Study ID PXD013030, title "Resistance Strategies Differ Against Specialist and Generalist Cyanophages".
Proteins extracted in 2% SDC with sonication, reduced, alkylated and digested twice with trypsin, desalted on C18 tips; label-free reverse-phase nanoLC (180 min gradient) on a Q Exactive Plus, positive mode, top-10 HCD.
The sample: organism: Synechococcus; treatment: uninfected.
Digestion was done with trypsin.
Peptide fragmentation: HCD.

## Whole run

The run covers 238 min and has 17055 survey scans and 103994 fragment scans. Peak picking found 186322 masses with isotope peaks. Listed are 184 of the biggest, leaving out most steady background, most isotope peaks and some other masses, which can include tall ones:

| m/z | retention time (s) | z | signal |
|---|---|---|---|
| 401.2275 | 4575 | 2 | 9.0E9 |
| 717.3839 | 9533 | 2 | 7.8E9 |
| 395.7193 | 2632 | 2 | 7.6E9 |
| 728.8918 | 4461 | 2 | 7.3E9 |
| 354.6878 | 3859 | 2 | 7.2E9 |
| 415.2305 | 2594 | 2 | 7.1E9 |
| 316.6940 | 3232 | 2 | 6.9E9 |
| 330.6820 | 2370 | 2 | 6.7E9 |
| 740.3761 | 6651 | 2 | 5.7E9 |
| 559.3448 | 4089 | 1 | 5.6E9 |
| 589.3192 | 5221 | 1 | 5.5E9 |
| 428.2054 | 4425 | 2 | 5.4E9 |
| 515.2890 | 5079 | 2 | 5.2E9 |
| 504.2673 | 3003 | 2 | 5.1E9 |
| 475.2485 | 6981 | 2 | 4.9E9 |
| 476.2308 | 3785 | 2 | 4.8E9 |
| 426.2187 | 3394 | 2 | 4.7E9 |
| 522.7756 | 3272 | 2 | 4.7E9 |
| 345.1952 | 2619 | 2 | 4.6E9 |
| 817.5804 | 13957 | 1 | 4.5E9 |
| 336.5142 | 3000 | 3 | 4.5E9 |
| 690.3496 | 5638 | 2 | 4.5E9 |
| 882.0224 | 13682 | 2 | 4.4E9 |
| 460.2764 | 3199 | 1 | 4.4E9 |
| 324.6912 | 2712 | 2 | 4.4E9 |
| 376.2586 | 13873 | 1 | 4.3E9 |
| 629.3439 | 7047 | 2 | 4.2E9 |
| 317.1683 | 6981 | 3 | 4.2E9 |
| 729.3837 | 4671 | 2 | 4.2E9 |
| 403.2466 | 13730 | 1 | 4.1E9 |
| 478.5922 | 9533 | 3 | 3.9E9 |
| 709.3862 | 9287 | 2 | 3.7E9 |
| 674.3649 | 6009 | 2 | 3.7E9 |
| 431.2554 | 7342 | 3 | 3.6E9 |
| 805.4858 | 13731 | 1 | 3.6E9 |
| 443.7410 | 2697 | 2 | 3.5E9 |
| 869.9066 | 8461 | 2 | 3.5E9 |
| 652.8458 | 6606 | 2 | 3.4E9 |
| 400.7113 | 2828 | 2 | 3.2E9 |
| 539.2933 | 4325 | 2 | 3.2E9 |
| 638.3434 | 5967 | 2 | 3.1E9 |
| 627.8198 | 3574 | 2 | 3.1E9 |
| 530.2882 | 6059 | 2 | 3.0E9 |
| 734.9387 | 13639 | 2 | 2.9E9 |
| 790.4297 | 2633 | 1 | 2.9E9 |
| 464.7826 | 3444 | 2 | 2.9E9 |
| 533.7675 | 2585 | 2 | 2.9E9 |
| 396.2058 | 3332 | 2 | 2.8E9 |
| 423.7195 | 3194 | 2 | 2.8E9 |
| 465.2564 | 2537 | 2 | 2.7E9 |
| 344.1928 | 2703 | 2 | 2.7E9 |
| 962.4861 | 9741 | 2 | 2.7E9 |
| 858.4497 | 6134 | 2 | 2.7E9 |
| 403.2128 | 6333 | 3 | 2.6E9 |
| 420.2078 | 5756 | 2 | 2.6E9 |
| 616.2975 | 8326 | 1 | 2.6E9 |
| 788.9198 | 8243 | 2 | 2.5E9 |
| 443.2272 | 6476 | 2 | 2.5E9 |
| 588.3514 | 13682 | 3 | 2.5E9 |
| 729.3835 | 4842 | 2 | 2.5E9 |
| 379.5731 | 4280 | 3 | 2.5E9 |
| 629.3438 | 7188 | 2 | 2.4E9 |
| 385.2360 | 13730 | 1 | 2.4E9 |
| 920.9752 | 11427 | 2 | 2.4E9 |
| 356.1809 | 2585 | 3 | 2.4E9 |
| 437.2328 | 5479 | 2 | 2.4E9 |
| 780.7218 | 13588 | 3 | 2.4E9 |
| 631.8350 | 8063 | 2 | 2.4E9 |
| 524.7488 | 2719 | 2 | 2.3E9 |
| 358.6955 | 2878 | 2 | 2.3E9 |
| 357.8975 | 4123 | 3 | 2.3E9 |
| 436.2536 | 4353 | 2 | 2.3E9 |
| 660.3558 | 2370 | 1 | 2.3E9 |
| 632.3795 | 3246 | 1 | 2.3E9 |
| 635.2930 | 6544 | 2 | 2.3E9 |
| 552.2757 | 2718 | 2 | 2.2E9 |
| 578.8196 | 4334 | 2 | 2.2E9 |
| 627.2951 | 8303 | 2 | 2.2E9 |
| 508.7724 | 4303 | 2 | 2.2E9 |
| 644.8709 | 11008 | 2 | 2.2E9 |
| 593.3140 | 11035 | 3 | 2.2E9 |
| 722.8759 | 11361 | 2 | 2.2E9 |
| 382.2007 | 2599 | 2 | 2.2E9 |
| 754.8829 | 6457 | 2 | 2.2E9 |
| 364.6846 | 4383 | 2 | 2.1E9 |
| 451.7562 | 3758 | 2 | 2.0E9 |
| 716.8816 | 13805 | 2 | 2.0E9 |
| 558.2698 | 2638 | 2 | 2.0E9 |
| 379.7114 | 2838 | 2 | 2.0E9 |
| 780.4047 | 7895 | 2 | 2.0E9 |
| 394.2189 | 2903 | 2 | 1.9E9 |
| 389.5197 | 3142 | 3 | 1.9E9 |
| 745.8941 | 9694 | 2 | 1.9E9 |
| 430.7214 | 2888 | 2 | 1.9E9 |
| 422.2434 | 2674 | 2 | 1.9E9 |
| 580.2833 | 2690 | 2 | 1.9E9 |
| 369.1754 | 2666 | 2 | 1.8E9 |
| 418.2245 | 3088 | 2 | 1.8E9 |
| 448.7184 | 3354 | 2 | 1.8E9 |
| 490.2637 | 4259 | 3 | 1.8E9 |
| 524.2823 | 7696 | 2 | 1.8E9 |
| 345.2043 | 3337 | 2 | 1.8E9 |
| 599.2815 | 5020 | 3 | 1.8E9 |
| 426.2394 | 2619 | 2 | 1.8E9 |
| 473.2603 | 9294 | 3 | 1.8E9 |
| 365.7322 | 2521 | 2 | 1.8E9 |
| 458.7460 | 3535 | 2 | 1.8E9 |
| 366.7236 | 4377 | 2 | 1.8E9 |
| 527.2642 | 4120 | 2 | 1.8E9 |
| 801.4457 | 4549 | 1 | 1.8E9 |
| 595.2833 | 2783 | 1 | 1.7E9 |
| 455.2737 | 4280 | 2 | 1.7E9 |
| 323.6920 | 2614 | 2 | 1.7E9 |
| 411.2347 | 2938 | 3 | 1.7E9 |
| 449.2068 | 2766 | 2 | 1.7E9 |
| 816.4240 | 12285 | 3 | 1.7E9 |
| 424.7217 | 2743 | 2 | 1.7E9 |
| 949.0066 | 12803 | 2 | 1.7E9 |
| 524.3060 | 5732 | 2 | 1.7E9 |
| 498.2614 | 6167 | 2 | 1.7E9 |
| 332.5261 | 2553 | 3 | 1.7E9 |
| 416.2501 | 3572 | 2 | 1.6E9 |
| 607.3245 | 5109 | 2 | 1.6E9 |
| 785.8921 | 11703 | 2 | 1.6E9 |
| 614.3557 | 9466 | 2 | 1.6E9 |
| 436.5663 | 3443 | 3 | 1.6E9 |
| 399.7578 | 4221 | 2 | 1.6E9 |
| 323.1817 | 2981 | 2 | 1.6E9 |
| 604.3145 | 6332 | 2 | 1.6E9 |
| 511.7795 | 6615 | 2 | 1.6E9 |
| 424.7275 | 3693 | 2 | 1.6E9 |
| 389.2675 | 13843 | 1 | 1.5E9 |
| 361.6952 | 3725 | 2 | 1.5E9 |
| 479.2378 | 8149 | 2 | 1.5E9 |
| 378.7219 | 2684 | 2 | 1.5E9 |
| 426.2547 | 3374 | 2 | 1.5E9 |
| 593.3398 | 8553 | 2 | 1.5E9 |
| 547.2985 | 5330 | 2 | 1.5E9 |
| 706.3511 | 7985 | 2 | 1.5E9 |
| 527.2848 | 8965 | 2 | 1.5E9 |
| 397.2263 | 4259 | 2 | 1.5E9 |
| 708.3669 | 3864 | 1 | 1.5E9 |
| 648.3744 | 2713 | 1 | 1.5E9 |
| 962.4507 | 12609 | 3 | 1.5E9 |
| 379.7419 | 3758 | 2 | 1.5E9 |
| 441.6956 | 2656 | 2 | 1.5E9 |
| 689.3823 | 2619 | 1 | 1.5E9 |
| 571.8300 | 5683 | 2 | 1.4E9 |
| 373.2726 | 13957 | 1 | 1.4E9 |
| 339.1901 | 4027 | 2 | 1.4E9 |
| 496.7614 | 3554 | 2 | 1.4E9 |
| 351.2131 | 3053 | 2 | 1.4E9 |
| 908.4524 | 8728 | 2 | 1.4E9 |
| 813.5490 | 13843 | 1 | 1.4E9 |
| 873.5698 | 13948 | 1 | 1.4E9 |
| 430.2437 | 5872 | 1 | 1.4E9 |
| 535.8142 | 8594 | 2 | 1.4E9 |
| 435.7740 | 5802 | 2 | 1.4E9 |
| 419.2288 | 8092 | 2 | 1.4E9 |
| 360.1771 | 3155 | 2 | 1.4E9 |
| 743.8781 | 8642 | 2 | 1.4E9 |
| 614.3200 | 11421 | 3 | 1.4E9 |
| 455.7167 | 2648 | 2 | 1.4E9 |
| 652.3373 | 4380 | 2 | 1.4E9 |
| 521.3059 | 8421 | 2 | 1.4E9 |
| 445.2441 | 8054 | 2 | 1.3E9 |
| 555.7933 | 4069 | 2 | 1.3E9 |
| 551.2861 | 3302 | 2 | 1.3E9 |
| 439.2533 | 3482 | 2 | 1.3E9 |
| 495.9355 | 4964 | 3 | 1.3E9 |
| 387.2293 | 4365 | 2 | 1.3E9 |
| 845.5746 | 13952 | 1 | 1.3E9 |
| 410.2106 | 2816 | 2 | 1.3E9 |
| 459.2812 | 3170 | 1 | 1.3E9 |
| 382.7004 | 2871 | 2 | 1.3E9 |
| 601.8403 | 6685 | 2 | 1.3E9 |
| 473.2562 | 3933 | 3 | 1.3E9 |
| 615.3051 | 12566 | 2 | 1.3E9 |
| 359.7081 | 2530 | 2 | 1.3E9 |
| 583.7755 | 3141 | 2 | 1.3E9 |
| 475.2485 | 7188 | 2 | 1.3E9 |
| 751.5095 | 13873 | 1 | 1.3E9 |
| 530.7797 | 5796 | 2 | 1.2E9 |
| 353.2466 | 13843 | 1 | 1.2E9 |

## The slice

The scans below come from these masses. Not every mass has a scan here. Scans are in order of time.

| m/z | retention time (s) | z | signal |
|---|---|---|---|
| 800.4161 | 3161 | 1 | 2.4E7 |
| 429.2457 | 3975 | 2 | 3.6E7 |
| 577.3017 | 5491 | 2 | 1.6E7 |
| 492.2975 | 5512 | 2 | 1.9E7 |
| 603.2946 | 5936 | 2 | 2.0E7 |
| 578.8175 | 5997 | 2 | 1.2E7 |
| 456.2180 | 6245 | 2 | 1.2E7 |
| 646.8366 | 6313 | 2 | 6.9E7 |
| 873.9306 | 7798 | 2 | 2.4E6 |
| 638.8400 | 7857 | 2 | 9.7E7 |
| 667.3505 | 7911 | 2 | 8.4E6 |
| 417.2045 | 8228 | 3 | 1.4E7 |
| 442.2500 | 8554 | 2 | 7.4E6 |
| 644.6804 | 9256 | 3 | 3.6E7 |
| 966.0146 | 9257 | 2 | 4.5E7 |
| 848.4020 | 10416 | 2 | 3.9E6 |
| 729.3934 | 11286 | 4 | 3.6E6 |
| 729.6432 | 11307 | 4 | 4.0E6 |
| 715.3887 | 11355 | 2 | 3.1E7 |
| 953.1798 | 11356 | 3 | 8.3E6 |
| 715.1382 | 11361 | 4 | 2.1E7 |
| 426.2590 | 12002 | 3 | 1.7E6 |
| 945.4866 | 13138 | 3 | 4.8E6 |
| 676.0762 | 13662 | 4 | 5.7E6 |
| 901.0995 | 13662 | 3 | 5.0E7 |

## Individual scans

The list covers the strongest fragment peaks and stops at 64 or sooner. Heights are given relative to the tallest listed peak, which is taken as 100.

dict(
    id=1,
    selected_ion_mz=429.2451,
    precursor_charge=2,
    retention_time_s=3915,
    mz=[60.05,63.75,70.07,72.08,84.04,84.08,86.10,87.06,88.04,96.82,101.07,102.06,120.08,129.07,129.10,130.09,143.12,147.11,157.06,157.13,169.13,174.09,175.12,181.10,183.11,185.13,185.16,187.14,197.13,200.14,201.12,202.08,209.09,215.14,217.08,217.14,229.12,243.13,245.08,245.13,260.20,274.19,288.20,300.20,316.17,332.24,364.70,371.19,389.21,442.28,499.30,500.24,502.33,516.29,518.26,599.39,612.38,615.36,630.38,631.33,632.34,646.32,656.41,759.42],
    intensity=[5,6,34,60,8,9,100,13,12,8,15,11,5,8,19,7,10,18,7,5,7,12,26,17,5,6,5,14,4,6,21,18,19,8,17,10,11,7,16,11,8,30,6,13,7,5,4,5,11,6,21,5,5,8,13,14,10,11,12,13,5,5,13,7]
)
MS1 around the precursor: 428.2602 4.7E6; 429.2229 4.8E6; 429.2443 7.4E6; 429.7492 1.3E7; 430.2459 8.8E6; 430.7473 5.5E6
Matched peaks: y1 175.12, y2 288.20, y4 502.33, y5 599.39, y5 2+ 300.20, y6 656.41, b2 202.08, a1 87.06, a2 174.09, imm. S 60.05, imm. P 70.07, imm. L/I 86.10
Top hit: NSGPTLIR (prob. 0.99)

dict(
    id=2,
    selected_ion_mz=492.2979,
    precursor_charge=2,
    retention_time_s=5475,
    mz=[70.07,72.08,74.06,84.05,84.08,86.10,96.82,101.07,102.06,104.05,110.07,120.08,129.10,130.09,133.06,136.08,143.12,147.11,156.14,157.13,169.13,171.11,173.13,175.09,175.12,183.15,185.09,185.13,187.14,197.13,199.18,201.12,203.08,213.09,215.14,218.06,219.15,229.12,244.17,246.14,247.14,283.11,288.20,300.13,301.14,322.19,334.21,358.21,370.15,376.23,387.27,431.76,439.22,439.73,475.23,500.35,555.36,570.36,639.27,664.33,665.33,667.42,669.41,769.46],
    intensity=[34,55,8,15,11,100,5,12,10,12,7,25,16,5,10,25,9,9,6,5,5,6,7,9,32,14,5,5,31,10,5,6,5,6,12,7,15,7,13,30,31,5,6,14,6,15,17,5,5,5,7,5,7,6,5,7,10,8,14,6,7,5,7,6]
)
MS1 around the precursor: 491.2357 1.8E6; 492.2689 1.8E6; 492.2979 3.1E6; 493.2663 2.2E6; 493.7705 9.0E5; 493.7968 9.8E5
Matched peaks: y1 147.11, y2 244.17, y3 358.21, y7 769.46, b2 215.14, y1-H2O 129.10, y1-NH3 130.09, b2-H2O 197.13, a1 74.06, a2 187.14, imm. P 70.07, imm. V 72.08, imm. Q-NH3 84.05, imm. K-NH3 84.08, imm. L/I 86.10, imm. Q 101.07
Top hit: TIQVALNPK (prob. 0.99)

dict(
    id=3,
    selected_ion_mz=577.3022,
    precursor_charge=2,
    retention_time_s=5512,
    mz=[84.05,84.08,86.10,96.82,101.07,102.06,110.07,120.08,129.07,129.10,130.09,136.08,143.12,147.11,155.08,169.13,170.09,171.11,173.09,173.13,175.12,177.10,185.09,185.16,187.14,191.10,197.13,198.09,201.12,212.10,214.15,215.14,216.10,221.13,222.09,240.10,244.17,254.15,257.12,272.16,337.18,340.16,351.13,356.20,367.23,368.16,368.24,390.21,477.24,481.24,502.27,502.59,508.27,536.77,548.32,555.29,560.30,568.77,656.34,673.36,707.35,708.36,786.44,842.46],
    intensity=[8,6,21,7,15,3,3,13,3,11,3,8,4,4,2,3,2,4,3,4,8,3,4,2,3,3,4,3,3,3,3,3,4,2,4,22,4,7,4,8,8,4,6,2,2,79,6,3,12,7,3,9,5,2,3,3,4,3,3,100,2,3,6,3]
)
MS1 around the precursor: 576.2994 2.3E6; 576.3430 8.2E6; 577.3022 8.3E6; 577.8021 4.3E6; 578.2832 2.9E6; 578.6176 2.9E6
Matched peaks: y1 175.12, y3 390.21, y4 477.24, y6 673.36, y6 2+ 337.18, y7 786.44, b2 240.10, b3 368.16, b4 481.24, b2-H2O 222.09, b3-NH3 351.13, a1 84.05, a2 212.10, a3 340.16, internal-PV-CO 169.13, internal-PV 197.13, internal-TN-H2O 198.09, internal-TN 216.10, internal-QQ 257.12, imm. L/I 86.10, imm. Q 101.07
Top hit: (-17.03)-QQQLPVSTNR (prob. 0.99)

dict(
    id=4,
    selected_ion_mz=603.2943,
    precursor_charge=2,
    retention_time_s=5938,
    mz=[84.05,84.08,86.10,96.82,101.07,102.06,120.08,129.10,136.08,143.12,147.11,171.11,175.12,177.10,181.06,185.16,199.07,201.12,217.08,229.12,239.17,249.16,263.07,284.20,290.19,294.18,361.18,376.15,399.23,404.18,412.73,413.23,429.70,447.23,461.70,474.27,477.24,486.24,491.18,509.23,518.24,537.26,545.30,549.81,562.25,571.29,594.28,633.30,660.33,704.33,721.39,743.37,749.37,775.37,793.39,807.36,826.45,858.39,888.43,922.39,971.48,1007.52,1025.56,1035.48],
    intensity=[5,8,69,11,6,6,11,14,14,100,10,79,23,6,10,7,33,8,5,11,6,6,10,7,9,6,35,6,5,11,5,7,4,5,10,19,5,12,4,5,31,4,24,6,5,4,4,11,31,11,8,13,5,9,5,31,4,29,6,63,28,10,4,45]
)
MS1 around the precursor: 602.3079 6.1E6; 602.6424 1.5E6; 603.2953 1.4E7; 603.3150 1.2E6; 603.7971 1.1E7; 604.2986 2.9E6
Matched peaks: y1 175.12, y3 361.18, y4 474.27, y5 545.30, y6 660.33, y7 807.36, y7 2+ 404.18, y8 922.39, y8 2+ 461.70, y9 1035.48, y9 2+ 518.24, b2 171.11, b3 284.20, b4 399.23, y7-CH4SO 743.37, y8-CH4SO 858.39, y8-CH4SO 2+ 429.70, y9-CH4SO 971.48, y9-CH4SO 2+ 486.24, y9-H2O 2+ 509.23, a2 143.12, internal-LD-CO 201.12, internal-LD 229.12, internal-DM(+15.99) 263.07, internal-LDM(+15.99) 376.15, internal-LDM(+15.99)D 491.18, imm. E-H2O 84.05, imm. L/I 86.10, imm. E 102.06
Top hit: AVLDM(+15.99)DALGER (prob. 0.99)

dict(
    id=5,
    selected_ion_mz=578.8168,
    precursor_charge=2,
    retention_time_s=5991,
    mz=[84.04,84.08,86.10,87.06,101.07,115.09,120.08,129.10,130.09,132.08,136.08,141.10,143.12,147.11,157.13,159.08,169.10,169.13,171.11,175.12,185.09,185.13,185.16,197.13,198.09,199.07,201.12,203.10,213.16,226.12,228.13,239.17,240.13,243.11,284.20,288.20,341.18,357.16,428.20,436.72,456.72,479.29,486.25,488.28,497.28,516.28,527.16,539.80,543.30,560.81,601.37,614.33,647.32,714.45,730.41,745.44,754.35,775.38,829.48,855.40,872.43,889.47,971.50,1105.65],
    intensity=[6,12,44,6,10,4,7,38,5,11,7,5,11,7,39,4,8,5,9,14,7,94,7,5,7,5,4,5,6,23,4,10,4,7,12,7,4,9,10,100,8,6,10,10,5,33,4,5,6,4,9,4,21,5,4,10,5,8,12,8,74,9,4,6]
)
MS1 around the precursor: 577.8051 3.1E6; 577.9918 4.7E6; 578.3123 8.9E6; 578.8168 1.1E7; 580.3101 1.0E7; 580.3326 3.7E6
Matched peaks: y1 147.11, y5 516.28, y6 647.32, y7 775.38, y8 872.43, y8 2+ 436.72, y9 971.50, y9 2+ 486.25, b2 185.13, b3 284.20, y1-H2O 129.10, y1-NH3 130.09, y8-NH3 855.40, y8-NH3 2+ 428.20, a2 157.13, internal-VP-CO 169.13, internal-LV-CO 185.16, internal-VP 197.13, internal-LV 213.16, internal-PQ 226.12, internal-PQM 357.16, imm. Q-NH3 84.04, imm. K-NH3 84.08, imm. L/I 86.10, imm. Q 101.07
Top hit: ALVPQMPQGSK at M+1 (prob. 0.99)

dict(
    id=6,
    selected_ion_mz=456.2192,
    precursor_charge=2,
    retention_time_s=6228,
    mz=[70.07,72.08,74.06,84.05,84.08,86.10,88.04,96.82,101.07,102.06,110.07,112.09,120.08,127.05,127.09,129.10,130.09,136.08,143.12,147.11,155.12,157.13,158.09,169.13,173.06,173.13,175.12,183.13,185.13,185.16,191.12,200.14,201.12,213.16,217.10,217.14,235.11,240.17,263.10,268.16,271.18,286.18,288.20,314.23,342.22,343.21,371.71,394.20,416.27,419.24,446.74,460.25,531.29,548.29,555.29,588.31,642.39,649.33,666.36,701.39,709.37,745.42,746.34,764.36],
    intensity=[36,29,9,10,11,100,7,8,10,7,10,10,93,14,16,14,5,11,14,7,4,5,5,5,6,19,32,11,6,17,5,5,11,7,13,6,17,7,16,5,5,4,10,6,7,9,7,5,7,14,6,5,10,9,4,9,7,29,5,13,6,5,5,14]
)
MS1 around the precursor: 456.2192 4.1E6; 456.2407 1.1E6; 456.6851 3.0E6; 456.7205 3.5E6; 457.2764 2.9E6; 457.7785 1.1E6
Matched peaks: y1 175.12, y3 419.24, y4 548.29, y5 649.33, y6 764.36, b2 263.10, y1-NH3 158.09, a2 235.11, imm. T 74.06, imm. E-H2O 84.05, imm. L/I 86.10, imm. D 88.04, imm. E 102.06, imm. R-NH3 112.09, imm. F 120.08
Top hit: FDTELMR (prob. 0.99)

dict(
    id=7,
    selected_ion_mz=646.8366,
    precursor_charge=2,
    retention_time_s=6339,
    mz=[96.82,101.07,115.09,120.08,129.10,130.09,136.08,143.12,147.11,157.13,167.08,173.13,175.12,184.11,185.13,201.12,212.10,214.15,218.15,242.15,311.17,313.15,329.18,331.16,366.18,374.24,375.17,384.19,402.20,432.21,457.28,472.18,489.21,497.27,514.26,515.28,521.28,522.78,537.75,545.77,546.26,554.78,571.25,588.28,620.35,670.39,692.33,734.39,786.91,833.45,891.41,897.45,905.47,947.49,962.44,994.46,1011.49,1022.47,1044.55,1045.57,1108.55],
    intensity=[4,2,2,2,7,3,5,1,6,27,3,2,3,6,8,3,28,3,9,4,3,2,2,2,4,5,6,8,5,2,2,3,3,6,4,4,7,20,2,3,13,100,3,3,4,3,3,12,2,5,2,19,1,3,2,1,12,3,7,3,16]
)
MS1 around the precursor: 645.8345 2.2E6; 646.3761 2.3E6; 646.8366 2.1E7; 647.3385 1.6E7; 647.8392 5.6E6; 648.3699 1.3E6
Matched peaks: y1 147.11, y2 218.15, y4 374.24, y5 521.28, y6 620.35, y7 734.39, y8 897.45, y9 1011.49, y10 1108.55, y10 2+ 554.78, b2 185.13, y1-H2O 129.10, y1-NH3 130.09, y2-NH3 201.12, y5-CH4SO 457.28, y7-CH4SO 670.39, y8-CH4SO 833.45, y9-CH4SO 947.49, y9-NH3 994.46, y10-CH4SO 1044.55, y10-CH4SO 2+ 522.78, y10-NH3 2+ 546.26, a2 157.13, internal-PN-CO 184.11, internal-PN 212.10, internal-PNY 375.17, internal-PNYN 489.21, internal-PNYNV 588.28, imm. Y 136.08
Top hit: AIPNYNVM(+15.99)GVAK (prob. 0.99)

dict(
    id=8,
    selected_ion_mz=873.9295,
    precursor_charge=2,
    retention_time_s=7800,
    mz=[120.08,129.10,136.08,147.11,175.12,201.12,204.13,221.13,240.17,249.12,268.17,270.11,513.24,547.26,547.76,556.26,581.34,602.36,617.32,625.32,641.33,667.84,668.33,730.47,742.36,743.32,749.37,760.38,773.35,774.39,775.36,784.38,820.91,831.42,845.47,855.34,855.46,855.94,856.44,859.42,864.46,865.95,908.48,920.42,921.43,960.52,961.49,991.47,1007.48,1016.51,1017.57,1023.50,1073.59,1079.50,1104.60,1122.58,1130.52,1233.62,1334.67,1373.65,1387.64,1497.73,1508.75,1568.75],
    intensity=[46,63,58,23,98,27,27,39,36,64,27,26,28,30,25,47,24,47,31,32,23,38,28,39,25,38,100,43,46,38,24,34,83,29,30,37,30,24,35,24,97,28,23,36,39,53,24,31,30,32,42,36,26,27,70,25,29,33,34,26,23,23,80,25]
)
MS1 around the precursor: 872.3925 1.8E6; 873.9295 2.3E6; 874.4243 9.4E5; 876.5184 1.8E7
Matched peaks: y1 175.12, y6 602.36, y7 730.47, y8 845.47, y9 960.52, y10 1073.59, y11 1233.62, y11 2+ 617.32, y12 1334.67, y12 2+ 667.84, y13 1497.73, y13 2+ 749.37, b2 249.12, b4 513.24, b12 1387.64, a2 221.13, imm. F 120.08, imm. Y 136.08
Top hit: TFYTC(+57.02)LDDKGSVIAR at M+1 (prob. 0.99)

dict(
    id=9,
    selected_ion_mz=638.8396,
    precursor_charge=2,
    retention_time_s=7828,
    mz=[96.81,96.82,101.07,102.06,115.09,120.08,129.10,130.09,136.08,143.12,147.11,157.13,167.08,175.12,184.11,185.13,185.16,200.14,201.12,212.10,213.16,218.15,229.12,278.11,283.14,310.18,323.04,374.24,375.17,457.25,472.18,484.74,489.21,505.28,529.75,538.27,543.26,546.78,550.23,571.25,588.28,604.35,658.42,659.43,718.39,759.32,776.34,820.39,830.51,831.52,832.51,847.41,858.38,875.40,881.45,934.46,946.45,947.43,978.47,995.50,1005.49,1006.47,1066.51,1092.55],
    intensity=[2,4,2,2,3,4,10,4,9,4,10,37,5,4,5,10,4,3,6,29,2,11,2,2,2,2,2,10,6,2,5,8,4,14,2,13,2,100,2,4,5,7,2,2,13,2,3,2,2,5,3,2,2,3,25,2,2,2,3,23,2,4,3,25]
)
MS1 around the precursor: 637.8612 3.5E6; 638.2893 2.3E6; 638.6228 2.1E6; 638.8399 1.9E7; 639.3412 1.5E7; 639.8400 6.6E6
Against scan 7, this peptide measures about 15.99 Da lighter. The peaks in common include that scan's b2, y1, y2 and y4. Moved by the same mass: scan 7's y5 to 505.28, y6 to 604.35, y7 to 718.39, y8 to 881.45, y9 to 995.50.
Matched peaks: y1 147.11, y2 218.15, y4 374.24, y5 505.28, y6 604.35, y7 718.39, y8 881.45, y9 995.50, y10 1092.55, y10 2+ 546.78, b2 185.13, y1-H2O 129.10, y1-NH3 130.09, y2-H2O 200.14, y2-NH3 201.12, y9-NH3 978.47, y10-NH3 2+ 538.27, a2 157.13, internal-PN-CO 184.11, internal-PN 212.10, internal-NY 278.11, internal-PNY 375.17, internal-PNYN 489.21, internal-PNYNV 588.28, imm. Y 136.08
Top hit: AIPNYNVMGVAK (prob. 0.99)

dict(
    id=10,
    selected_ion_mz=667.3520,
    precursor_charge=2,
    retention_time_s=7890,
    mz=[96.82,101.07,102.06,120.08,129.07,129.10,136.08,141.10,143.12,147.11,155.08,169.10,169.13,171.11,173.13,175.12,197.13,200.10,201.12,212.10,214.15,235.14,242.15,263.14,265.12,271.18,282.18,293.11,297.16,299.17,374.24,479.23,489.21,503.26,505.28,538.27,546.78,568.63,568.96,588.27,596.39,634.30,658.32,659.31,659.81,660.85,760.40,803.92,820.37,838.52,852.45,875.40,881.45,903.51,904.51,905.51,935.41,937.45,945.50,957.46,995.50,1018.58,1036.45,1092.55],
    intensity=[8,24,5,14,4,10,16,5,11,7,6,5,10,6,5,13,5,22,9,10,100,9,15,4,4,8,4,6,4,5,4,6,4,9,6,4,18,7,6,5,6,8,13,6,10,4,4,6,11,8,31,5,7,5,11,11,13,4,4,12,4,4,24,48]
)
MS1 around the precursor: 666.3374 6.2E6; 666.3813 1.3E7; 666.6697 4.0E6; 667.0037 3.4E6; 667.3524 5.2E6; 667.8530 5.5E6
Against scan 9, this peptide measures about 57.02 Da heavier. Recurring here: that scan's y1, y4, y5, y8, y9, y10 and y10 2+. Moved by the same mass: scan 9's b2 to 242.15.
Matched peaks: y1 147.11, y4 374.24, y5 505.28, y8 881.45, y9 995.50, y10 1092.55, y10 2+ 546.78, b1 129.07, b2 242.15, y1-H2O 129.10, y2-NH3 201.12, y10-NH3 2+ 538.27, a1 101.07, a2 214.15, internal-PNYN 489.21, internal-PNYNV 588.27, imm. Y 136.08
Top hit: (+57.02)-AIPNYNVMGVAK (prob. 0.85); something unlisted (prob. 0.15)

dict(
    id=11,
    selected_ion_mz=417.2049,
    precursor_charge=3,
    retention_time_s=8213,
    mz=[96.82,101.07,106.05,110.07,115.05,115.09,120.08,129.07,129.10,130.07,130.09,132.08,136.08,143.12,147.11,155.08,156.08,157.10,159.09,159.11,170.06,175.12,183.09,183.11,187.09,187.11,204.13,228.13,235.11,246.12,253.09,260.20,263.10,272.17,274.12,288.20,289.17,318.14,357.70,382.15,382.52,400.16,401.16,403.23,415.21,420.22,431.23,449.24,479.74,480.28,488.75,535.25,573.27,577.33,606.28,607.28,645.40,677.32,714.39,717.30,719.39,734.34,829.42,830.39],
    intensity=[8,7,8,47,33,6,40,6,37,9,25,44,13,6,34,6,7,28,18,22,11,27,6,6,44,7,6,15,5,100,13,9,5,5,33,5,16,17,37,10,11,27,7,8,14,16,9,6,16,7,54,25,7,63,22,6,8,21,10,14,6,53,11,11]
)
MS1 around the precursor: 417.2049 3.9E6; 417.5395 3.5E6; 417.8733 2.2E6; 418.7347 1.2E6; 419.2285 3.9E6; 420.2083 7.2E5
Matched peaks: y1 147.11, y2 260.20, y4 480.28, y5 577.33, y5 2+ 289.17, y6 714.39, y6 2+ 357.70, y7 829.42, y7 2+ 415.21, y8 2+ 488.75, b2 274.12, y1-H2O 129.10, y1-NH3 130.09, y8-H2O 2+ 479.74, y9-NH3 2+ 573.27, a2 246.12, internal-PG 155.08, internal-FD-CO 235.11, internal-DH 253.09, internal-FD 263.10, internal-PGY 318.14, internal-FDH 400.16, internal-PGYI 431.23, imm. H 110.07, imm. F 120.08, imm. Y 136.08, imm. W 159.09
Top hit: SWFDHPGYIK (prob. 0.99)

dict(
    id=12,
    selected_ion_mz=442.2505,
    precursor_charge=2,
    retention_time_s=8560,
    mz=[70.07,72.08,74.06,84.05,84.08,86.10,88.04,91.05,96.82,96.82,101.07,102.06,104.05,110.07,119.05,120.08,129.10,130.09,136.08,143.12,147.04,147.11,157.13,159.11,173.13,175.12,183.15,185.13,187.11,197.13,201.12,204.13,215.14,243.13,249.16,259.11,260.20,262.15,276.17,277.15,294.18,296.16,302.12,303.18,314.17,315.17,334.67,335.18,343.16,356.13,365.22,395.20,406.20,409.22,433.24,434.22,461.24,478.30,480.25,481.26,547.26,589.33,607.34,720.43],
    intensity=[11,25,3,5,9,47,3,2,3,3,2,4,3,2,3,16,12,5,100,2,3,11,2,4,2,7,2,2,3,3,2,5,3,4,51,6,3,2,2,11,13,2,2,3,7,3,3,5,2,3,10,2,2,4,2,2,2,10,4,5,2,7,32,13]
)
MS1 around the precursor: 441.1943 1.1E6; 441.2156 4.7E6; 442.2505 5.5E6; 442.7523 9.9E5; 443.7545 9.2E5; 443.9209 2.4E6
Matched peaks: y1 147.11, y2 294.18, y3 365.22, y4 478.30, y5 607.34, y6 720.43, b2 277.15, b3 406.20, y1-H2O 129.10, y1-NH3 130.09, y2-H2O 276.17, y5-H2O 589.33, a2 249.16, parent-H2O 2+ 433.24, internal-LA-CO 157.13, internal-LA 185.13, internal-LE-CO 215.14, internal-LE 243.13, internal-ELA-H2O 296.16, internal-ELA 314.17, internal-ELAF 461.24, imm. E-H2O 84.05, imm. K-NH3 84.08, imm. L/I 86.10, imm. E 102.06, imm. F 120.08, imm. Y 136.08
Top hit: YLELAFK (prob. 0.99)

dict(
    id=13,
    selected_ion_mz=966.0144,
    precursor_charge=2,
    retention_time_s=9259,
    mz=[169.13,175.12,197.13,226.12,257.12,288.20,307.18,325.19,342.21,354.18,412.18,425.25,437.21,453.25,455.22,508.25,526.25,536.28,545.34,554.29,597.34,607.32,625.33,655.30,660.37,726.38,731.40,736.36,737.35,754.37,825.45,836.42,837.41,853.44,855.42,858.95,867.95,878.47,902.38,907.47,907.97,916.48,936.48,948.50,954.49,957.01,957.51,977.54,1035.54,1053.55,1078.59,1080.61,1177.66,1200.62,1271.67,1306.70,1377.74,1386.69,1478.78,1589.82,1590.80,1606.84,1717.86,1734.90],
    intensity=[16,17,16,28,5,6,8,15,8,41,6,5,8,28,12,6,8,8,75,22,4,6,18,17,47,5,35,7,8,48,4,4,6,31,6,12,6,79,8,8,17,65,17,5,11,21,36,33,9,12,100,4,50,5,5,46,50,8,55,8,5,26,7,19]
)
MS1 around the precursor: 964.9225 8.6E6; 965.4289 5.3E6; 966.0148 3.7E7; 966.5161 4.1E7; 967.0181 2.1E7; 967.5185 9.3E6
Matched peaks: y1 175.12, y2 288.20, y5 545.34, y6 660.37, y7 731.40, y8 878.47, y9 977.54, y10 1078.59, y11 1177.66, y12 1306.70, y13 1377.74, y14 1478.78, y15 1606.84, y16 1734.90, y16 2+ 867.95, y17 2+ 916.48, b2 197.13, b3 325.19, b4 453.25, b5 554.29, b6 625.33, b7 754.37, b8 853.44, b9 954.49, b10 1053.55, b11 1200.62, b12 1271.67, b13 1386.69, y15-NH3 1589.82, y16-NH3 1717.86, y16-H2O 2+ 858.95, y17-H2O 2+ 907.47, y17-NH3 2+ 907.97, b3-H2O 307.18, b5-H2O 536.28, b6-H2O 607.32, b7-H2O 736.36, b7-NH3 737.35, b8-NH3 836.42, b9-H2O 936.48, b10-H2O 1035.54, a2 169.13, a4 425.25, a6 597.34, a7 726.38, a8 825.45, parent-H2O 2+ 957.01, parent-NH3 2+ 957.51, internal-PQ 226.12, internal-QQ 257.12, internal-PQQ 354.18, internal-PQQT 455.22, internal-PQQTAE 655.30
Top hit: VPQQTAEVTVFAN(+0.98)GTVIR (prob. 0.99)

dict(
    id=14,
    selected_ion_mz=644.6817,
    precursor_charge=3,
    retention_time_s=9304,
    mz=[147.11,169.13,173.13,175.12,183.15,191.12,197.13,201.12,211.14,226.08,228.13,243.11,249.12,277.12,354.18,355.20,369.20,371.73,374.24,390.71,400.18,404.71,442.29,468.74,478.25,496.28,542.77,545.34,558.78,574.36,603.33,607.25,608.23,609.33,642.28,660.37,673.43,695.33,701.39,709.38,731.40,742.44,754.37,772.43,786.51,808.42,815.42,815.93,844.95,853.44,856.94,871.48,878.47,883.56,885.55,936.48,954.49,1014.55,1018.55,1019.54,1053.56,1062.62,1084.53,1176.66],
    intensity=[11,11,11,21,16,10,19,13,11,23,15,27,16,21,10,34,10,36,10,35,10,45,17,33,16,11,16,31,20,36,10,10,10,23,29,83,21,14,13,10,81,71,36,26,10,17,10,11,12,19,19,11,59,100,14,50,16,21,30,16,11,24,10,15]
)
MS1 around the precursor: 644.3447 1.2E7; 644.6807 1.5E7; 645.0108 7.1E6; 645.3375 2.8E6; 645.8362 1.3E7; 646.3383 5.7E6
Matched peaks: y1 175.12, y5 545.34, y6 660.37, y7 731.40, y8 878.47, b2 197.13, b7 754.37, b8 853.44, b9 954.49, b10 1053.56, b9-H2O 936.48, a2 169.13, internal-PQQ 354.18
Top hit: VPQQTAEVTVFAN(+0.98)GTVIR at M+1 (prob. 0.60); something unlisted (prob. 0.40)

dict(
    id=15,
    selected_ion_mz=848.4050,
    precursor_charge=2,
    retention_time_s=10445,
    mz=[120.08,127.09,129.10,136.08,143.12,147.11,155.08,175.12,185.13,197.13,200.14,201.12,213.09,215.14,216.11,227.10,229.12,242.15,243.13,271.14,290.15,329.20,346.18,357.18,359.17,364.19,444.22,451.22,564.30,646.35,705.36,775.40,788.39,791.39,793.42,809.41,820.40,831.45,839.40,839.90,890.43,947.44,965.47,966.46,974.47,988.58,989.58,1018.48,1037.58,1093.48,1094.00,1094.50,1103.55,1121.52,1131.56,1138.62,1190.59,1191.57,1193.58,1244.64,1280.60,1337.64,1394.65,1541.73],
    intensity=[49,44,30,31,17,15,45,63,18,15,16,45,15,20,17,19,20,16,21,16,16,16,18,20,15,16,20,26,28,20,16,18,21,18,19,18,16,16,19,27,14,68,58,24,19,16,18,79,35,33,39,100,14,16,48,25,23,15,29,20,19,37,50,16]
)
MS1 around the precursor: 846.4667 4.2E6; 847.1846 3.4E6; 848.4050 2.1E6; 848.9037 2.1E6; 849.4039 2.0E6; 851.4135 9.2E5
Matched peaks: y1 175.12, y6 646.35, y7 793.42, y9 965.47, y10 1094.50, y11 1193.58, y12 1280.60, y13 1337.64, y14 1394.65, y15 1541.73, b2 155.08, b4 359.17, y7-H2O 775.40, y8-H2O 890.43, y9-H2O 947.44, a2 127.09, parent-H2O 2+ 839.40, parent-NH3 2+ 839.90, internal-VE-CO 201.12, internal-VE 229.12, internal-AAV 242.15, imm. F 120.08
Top hit: GPFGGSVEGDFTAAVER (prob. 0.99)
Probable co-eluting peptide: AAQWVTPLLAAQPGDR, charge 2, m/z 847.45; its peaks: b3 271.14, y2 290.15, y4 444.22, y10 1037.58, y11 1138.62

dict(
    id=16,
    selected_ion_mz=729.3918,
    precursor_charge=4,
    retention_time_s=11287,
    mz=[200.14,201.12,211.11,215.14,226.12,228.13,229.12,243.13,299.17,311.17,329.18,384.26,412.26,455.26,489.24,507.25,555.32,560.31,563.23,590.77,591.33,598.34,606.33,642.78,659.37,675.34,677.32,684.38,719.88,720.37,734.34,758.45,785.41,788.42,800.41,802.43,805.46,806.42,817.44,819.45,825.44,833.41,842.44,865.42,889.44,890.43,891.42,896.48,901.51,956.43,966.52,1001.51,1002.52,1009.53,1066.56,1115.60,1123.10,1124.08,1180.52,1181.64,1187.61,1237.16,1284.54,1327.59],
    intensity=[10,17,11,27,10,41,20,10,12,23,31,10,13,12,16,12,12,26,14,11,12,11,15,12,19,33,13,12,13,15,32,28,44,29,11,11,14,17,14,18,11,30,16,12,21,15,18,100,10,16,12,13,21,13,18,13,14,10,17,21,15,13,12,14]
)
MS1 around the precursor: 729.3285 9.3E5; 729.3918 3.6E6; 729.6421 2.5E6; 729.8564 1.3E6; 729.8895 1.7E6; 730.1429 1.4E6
Matched peaks: y5 555.32, y6 684.38, y7 785.41, y15 3+ 606.33, y17 2+ 1009.53, y18 2+ 1066.56, y19 2+ 1123.10, y20 2+ 1187.61, y21 2+ 1237.16, y23 3+ 896.48, b2 228.13, b3 329.18, b2-NH3 211.11, b3-H2O 311.17, b9-H2O 966.52, b11-H2O 1181.64, a2 200.14
Top hit: LNTIVELNSNTINK(+57.02)YELITETGHLK (prob. 0.45); LNTIVELNSNTINKYE(+57.02)LITETGHLK (prob. 0.20); something unlisted (prob. 0.35)

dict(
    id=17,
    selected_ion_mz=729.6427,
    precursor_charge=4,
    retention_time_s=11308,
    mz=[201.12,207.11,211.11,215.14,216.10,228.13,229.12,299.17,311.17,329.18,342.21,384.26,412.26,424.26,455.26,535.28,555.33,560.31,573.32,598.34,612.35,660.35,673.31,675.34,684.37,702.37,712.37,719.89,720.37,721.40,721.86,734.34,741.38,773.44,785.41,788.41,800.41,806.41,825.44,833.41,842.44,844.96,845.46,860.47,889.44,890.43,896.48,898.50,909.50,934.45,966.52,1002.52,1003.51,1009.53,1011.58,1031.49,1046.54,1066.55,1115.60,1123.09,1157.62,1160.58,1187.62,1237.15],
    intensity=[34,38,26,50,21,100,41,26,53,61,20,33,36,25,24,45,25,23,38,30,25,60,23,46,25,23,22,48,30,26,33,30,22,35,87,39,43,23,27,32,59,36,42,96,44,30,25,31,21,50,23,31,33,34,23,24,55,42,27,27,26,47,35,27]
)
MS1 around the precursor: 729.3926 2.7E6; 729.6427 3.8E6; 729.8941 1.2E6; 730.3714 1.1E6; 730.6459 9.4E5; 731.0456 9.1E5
Matched peaks: y5 555.33, y6 684.37, y7 785.41, y8 898.50, y9 1011.58, y13 3+ 535.28, y15 2+ 909.50, y16 2+ 966.52, y21 3+ 825.44, b2 228.13, b3 329.18, b17 2+ 1009.53, b2-NH3 211.11, b3-H2O 311.17, b4-H2O 424.26
Top hit: LNTIVELNSNTINK(+58.01)YELITETGHLK (prob. 0.35); something unlisted (prob. 0.65)

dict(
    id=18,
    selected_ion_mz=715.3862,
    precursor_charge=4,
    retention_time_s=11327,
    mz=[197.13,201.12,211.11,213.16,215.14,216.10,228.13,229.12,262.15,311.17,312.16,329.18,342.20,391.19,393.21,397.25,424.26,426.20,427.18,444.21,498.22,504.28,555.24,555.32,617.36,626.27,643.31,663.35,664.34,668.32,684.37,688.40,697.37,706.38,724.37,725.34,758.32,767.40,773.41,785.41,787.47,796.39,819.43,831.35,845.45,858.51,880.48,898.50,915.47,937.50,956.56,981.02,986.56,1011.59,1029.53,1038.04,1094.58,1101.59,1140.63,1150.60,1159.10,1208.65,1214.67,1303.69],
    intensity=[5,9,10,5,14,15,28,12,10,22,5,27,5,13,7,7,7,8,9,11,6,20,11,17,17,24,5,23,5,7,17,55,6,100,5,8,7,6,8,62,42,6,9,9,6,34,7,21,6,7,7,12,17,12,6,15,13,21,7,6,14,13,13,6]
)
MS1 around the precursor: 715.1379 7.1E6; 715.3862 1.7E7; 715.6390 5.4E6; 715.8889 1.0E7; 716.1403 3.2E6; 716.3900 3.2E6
Matched peaks: y5 555.32, y6 684.37, y7 785.41, y7 2+ 393.21, y8 898.50, y9 1011.59, y10 1140.63, y11 1303.69, y13 2+ 773.41, y15 2+ 880.48, y16 2+ 937.50, y17 2+ 981.02, y18 2+ 1038.04, y19 2+ 1094.58, y20 2+ 1159.10, y21 2+ 1208.65, b2 228.13, b3 329.18, y7-H2O 767.40, y18-NH3 2+ 1029.53, y20-NH3 2+ 1150.60, b2-NH3 211.11, b3-H2O 311.17, b3-NH3 312.16, b4-H2O 424.26, internal-IVE 342.20, internal-ELNS 444.21
Top hit: LNTIVELNSNTINKYELITETGHLK at M+1 (prob. 0.90)

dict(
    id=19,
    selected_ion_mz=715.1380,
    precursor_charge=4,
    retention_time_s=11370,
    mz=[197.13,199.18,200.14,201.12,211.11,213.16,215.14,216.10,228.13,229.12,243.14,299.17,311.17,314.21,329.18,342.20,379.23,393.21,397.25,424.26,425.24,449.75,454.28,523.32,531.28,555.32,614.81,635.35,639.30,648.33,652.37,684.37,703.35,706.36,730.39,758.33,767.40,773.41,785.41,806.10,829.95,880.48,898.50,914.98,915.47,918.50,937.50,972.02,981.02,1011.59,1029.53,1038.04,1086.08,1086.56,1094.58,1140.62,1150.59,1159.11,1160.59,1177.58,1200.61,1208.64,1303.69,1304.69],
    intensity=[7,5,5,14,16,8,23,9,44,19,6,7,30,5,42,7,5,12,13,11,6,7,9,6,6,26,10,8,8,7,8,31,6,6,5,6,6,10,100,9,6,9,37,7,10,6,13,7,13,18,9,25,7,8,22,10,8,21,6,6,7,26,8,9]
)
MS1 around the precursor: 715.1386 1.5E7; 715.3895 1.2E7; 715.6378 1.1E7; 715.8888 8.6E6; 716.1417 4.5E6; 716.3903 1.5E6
Matched peaks: y4 454.28, y5 555.32, y6 684.37, y7 785.41, y7 2+ 393.21, y8 898.50, y8 2+ 449.75, y9 1011.59, y10 1140.62, y11 1303.69, y13 2+ 773.41, y14 2+ 829.95, y15 2+ 880.48, y16 2+ 937.50, y17 2+ 981.02, y18 2+ 1038.04, y19 2+ 1094.58, y20 2+ 1159.11, y21 2+ 1208.64, y21 3+ 806.10, b2 228.13, b3 329.18, y7-H2O 767.40, y18-NH3 2+ 1029.53, y19-NH3 2+ 1086.08, y20-NH3 2+ 1150.59, b2-NH3 211.11, b3-H2O 311.17, b4-H2O 424.26, b4-NH3 425.24, b5-H2O 523.32, b6-H2O 652.37, b16-H2O 2+ 914.98, b17-NH3 2+ 972.02, a2 200.14, internal-TI-H2O 197.13, internal-VE-CO 201.12, internal-IV 213.16, internal-TI 215.14, internal-NT 216.10, internal-VE 229.12, internal-NK 243.14, internal-TIV 314.21, internal-IVE 342.20, b16-H2O 2+ isotope 915.47, y11 isotope 1304.69
Top hit: LNTIVELNSNTINKYELITETGHLK (prob. 0.99)

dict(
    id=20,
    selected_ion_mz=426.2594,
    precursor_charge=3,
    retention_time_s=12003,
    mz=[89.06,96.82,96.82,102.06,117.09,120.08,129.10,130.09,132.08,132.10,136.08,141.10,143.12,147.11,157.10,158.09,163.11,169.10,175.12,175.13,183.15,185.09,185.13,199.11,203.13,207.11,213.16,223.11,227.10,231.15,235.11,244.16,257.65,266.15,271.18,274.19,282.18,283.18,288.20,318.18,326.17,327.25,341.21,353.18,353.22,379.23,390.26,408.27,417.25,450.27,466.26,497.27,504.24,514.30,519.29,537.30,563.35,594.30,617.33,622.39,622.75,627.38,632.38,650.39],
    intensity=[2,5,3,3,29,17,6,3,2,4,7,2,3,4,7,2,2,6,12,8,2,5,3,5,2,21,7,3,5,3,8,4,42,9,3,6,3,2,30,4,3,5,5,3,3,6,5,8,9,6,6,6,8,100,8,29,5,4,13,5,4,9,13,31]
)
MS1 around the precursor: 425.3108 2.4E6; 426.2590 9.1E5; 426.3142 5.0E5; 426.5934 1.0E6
Matched peaks: y1 175.12, y2 288.20, y3 417.25, y4 514.30, y4 2+ 257.65, y5 627.38, b2 185.09, b4 353.18, b6 537.30, b7 650.39, y1-NH3 158.09, y2-NH3 271.18, y4-NH3 497.27, b6-H2O 519.29, b7-H2O 632.38, a2 157.10, a7 622.39, internal-PA-CO 141.10, internal-PA 169.10, internal-AL 185.13, internal-PE-CO 199.11, internal-PE 227.10, internal-PPA 266.15, internal-PAL 282.18, internal-PALA 353.22, internal-PPAL 379.23, internal-PPALA 450.27, internal-PPALAL 563.35, imm. E 102.06
Top hit: SPPALALLPELR (prob. 0.99)

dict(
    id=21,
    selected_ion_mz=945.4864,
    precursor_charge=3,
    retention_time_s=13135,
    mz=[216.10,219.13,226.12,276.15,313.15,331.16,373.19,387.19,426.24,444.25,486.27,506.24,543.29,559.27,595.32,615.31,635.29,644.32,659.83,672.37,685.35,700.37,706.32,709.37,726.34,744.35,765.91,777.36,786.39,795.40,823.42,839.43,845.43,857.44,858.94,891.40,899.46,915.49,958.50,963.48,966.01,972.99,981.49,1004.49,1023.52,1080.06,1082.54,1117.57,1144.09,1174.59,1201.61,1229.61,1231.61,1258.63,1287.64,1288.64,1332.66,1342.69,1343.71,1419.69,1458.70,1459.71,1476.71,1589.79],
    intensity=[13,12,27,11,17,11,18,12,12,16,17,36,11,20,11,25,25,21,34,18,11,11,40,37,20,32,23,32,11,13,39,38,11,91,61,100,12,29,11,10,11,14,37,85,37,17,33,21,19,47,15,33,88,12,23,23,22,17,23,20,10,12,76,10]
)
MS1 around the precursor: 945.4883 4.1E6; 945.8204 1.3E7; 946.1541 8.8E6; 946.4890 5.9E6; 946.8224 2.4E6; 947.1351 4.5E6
Matched peaks: y2 219.13, b11 2+ 595.32, b12 2+ 659.83, b13 2+ 709.37, b14 2+ 765.91, b15 2+ 823.42, b16 2+ 858.94, b17 2+ 915.49, b18 2+ 966.01, b19 2+ 1023.52, b20 2+ 1080.06, b21 2+ 1144.09, b13-H2O 2+ 700.37
Top hit: WVAVRPSGHAQEVLDAITDLQNNTSI (prob. 0.90)

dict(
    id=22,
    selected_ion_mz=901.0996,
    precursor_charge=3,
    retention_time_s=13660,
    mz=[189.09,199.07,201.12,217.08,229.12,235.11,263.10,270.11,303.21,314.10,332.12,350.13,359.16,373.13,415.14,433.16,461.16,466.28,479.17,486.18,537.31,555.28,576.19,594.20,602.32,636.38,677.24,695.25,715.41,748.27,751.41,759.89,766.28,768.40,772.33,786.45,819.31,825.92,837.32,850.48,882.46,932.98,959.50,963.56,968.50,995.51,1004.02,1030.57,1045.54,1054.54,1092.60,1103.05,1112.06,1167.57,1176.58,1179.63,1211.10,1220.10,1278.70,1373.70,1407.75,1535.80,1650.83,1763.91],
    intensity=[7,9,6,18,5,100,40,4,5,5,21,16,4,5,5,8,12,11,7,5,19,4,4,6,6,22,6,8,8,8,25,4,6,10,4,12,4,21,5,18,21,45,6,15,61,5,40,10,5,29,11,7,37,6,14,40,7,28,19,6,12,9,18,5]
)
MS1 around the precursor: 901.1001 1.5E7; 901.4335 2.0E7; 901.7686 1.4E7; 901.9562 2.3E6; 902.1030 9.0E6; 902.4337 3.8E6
Matched peaks: y2 303.21, y3 466.28, y4 537.31, y5 636.38, y6 751.41, y7 850.48, y8 963.56, y9 1092.60, y10 1179.63, y11 1278.70, y12 1407.75, y13 1535.80, y13 2+ 768.40, y14 1650.83, y14 2+ 825.92, y15 1763.91, y15 2+ 882.46, y16 2+ 932.98, y17 2+ 968.50, y18 2+ 1004.02, y19 2+ 1054.54, y20 2+ 1112.06, y21 2+ 1176.58, y22 2+ 1220.10, b2 263.10, b3 350.13, b4 479.17, b5 594.20, b6 695.25, b7 766.28, b8 837.32, y13-NH3 2+ 759.89, y17-H2O 2+ 959.50, y18-NH3 2+ 995.51, y19-H2O 2+ 1045.54, y20-H2O 2+ 1103.05, y21-H2O 2+ 1167.57, y22-H2O 2+ 1211.10, b4-H2O 461.16, b5-H2O 576.19, b6-H2O 677.24, b7-H2O 748.27, b8-H2O 819.31, a2 235.11, internal-SE-CO 189.09, internal-SE-H2O 199.07, internal-ID-CO 201.12, internal-SE 217.08, internal-ID 229.12, internal-DTAA 359.16, internal-DQE 373.13, internal-SEDT 433.16
Top hit: DFSEDTAATIDQEVSELVDVAYKR (prob. 0.99)

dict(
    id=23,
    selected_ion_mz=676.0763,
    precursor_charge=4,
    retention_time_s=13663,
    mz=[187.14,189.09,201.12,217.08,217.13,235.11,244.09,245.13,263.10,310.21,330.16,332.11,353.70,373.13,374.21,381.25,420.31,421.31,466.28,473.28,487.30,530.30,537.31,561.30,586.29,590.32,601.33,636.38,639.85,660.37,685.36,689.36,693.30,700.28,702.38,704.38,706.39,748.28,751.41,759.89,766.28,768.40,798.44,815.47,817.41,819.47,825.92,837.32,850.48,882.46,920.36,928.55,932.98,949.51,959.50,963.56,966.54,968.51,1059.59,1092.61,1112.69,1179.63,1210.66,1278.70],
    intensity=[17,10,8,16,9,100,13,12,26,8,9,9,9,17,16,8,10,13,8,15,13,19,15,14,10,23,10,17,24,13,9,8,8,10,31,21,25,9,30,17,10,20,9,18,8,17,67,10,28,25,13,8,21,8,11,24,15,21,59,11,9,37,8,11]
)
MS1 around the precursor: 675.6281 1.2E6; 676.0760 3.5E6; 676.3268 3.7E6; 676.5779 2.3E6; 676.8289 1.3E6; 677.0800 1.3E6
The same neutral mass as scan 22, at another charge and at about the same time. Recurring here: that scan's y9, y10, y11, y13 2+, y14 2+, y15 2+, y16 2+ and y17 2+.
Matched peaks: y3 466.28, y4 537.31, y5 636.38, y6 751.41, y7 850.48, y8 963.56, y9 1092.61, y10 1179.63, y10 2+ 590.32, y11 1278.70, y11 2+ 639.85, y12 2+ 704.38, y13 2+ 768.40, y14 2+ 825.92, y15 2+ 882.46, y16 2+ 932.98, y17 2+ 968.51, b2 263.10, b7 766.28, b8 837.32, y8-H2O 2+ 473.28, y13-NH3 2+ 759.89, y14-NH3 2+ 817.41, y17-H2O 2+ 959.50, b7-H2O 748.28, b9-H2O 920.36, a2 235.11, internal-SE-CO 189.09, internal-SE 217.08, internal-DQ 244.09, internal-TID 330.16, internal-SED 332.11, internal-DQE 373.13
Top hit: DFSEDTAATIDQEVSELVDVAYKR (prob. 0.99)

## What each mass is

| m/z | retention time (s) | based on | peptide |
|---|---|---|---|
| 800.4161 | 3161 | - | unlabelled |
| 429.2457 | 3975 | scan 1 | NSGPTLIR |
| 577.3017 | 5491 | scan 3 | (-17.03)-QQQLPVSTNR |
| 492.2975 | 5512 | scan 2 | TIQVALNPK |
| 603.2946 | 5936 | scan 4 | AVLDM(+15.99)DALGER |
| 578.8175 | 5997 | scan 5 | ALVPQMPQGSK at M+1 |
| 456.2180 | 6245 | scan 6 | FDTELMR |
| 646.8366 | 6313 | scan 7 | AIPNYNVM(+15.99)GVAK |
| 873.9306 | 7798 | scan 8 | TFYTC(+57.02)LDDKGSVIAR at M+1 |
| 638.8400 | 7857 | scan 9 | AIPNYNVMGVAK |
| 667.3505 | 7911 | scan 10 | (+57.02)-AIPNYNVMGVAK |
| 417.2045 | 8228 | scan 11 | SWFDHPGYIK |
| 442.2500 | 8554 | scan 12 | YLELAFK |
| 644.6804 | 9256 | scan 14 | VPQQTAEVTVFAN(+0.98)GTVIR at M+1 (uncertain) |
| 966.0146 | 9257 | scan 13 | VPQQTAEVTVFAN(+0.98)GTVIR |
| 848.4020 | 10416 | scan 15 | GPFGGSVEGDFTAAVER |
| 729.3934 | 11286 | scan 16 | LNTIVELNSNTINK(+57.02)YELITETGHLK (only a guess) |
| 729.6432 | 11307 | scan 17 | LNTIVELNSNTINK(+58.01)YELITETGHLK (only a guess) |
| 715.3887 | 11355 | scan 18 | LNTIVELNSNTINKYELITETGHLK at M+1 |
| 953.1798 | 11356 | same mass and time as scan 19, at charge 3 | LNTIVELNSNTINKYELITETGHLK |
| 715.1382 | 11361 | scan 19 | LNTIVELNSNTINKYELITETGHLK |
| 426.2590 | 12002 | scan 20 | SPPALALLPELR |
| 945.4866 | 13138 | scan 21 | WVAVRPSGHAQEVLDAITDLQNNTSI |
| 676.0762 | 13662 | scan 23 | DFSEDTAATIDQEVSELVDVAYKR |
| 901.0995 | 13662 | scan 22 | DFSEDTAATIDQEVSELVDVAYKR |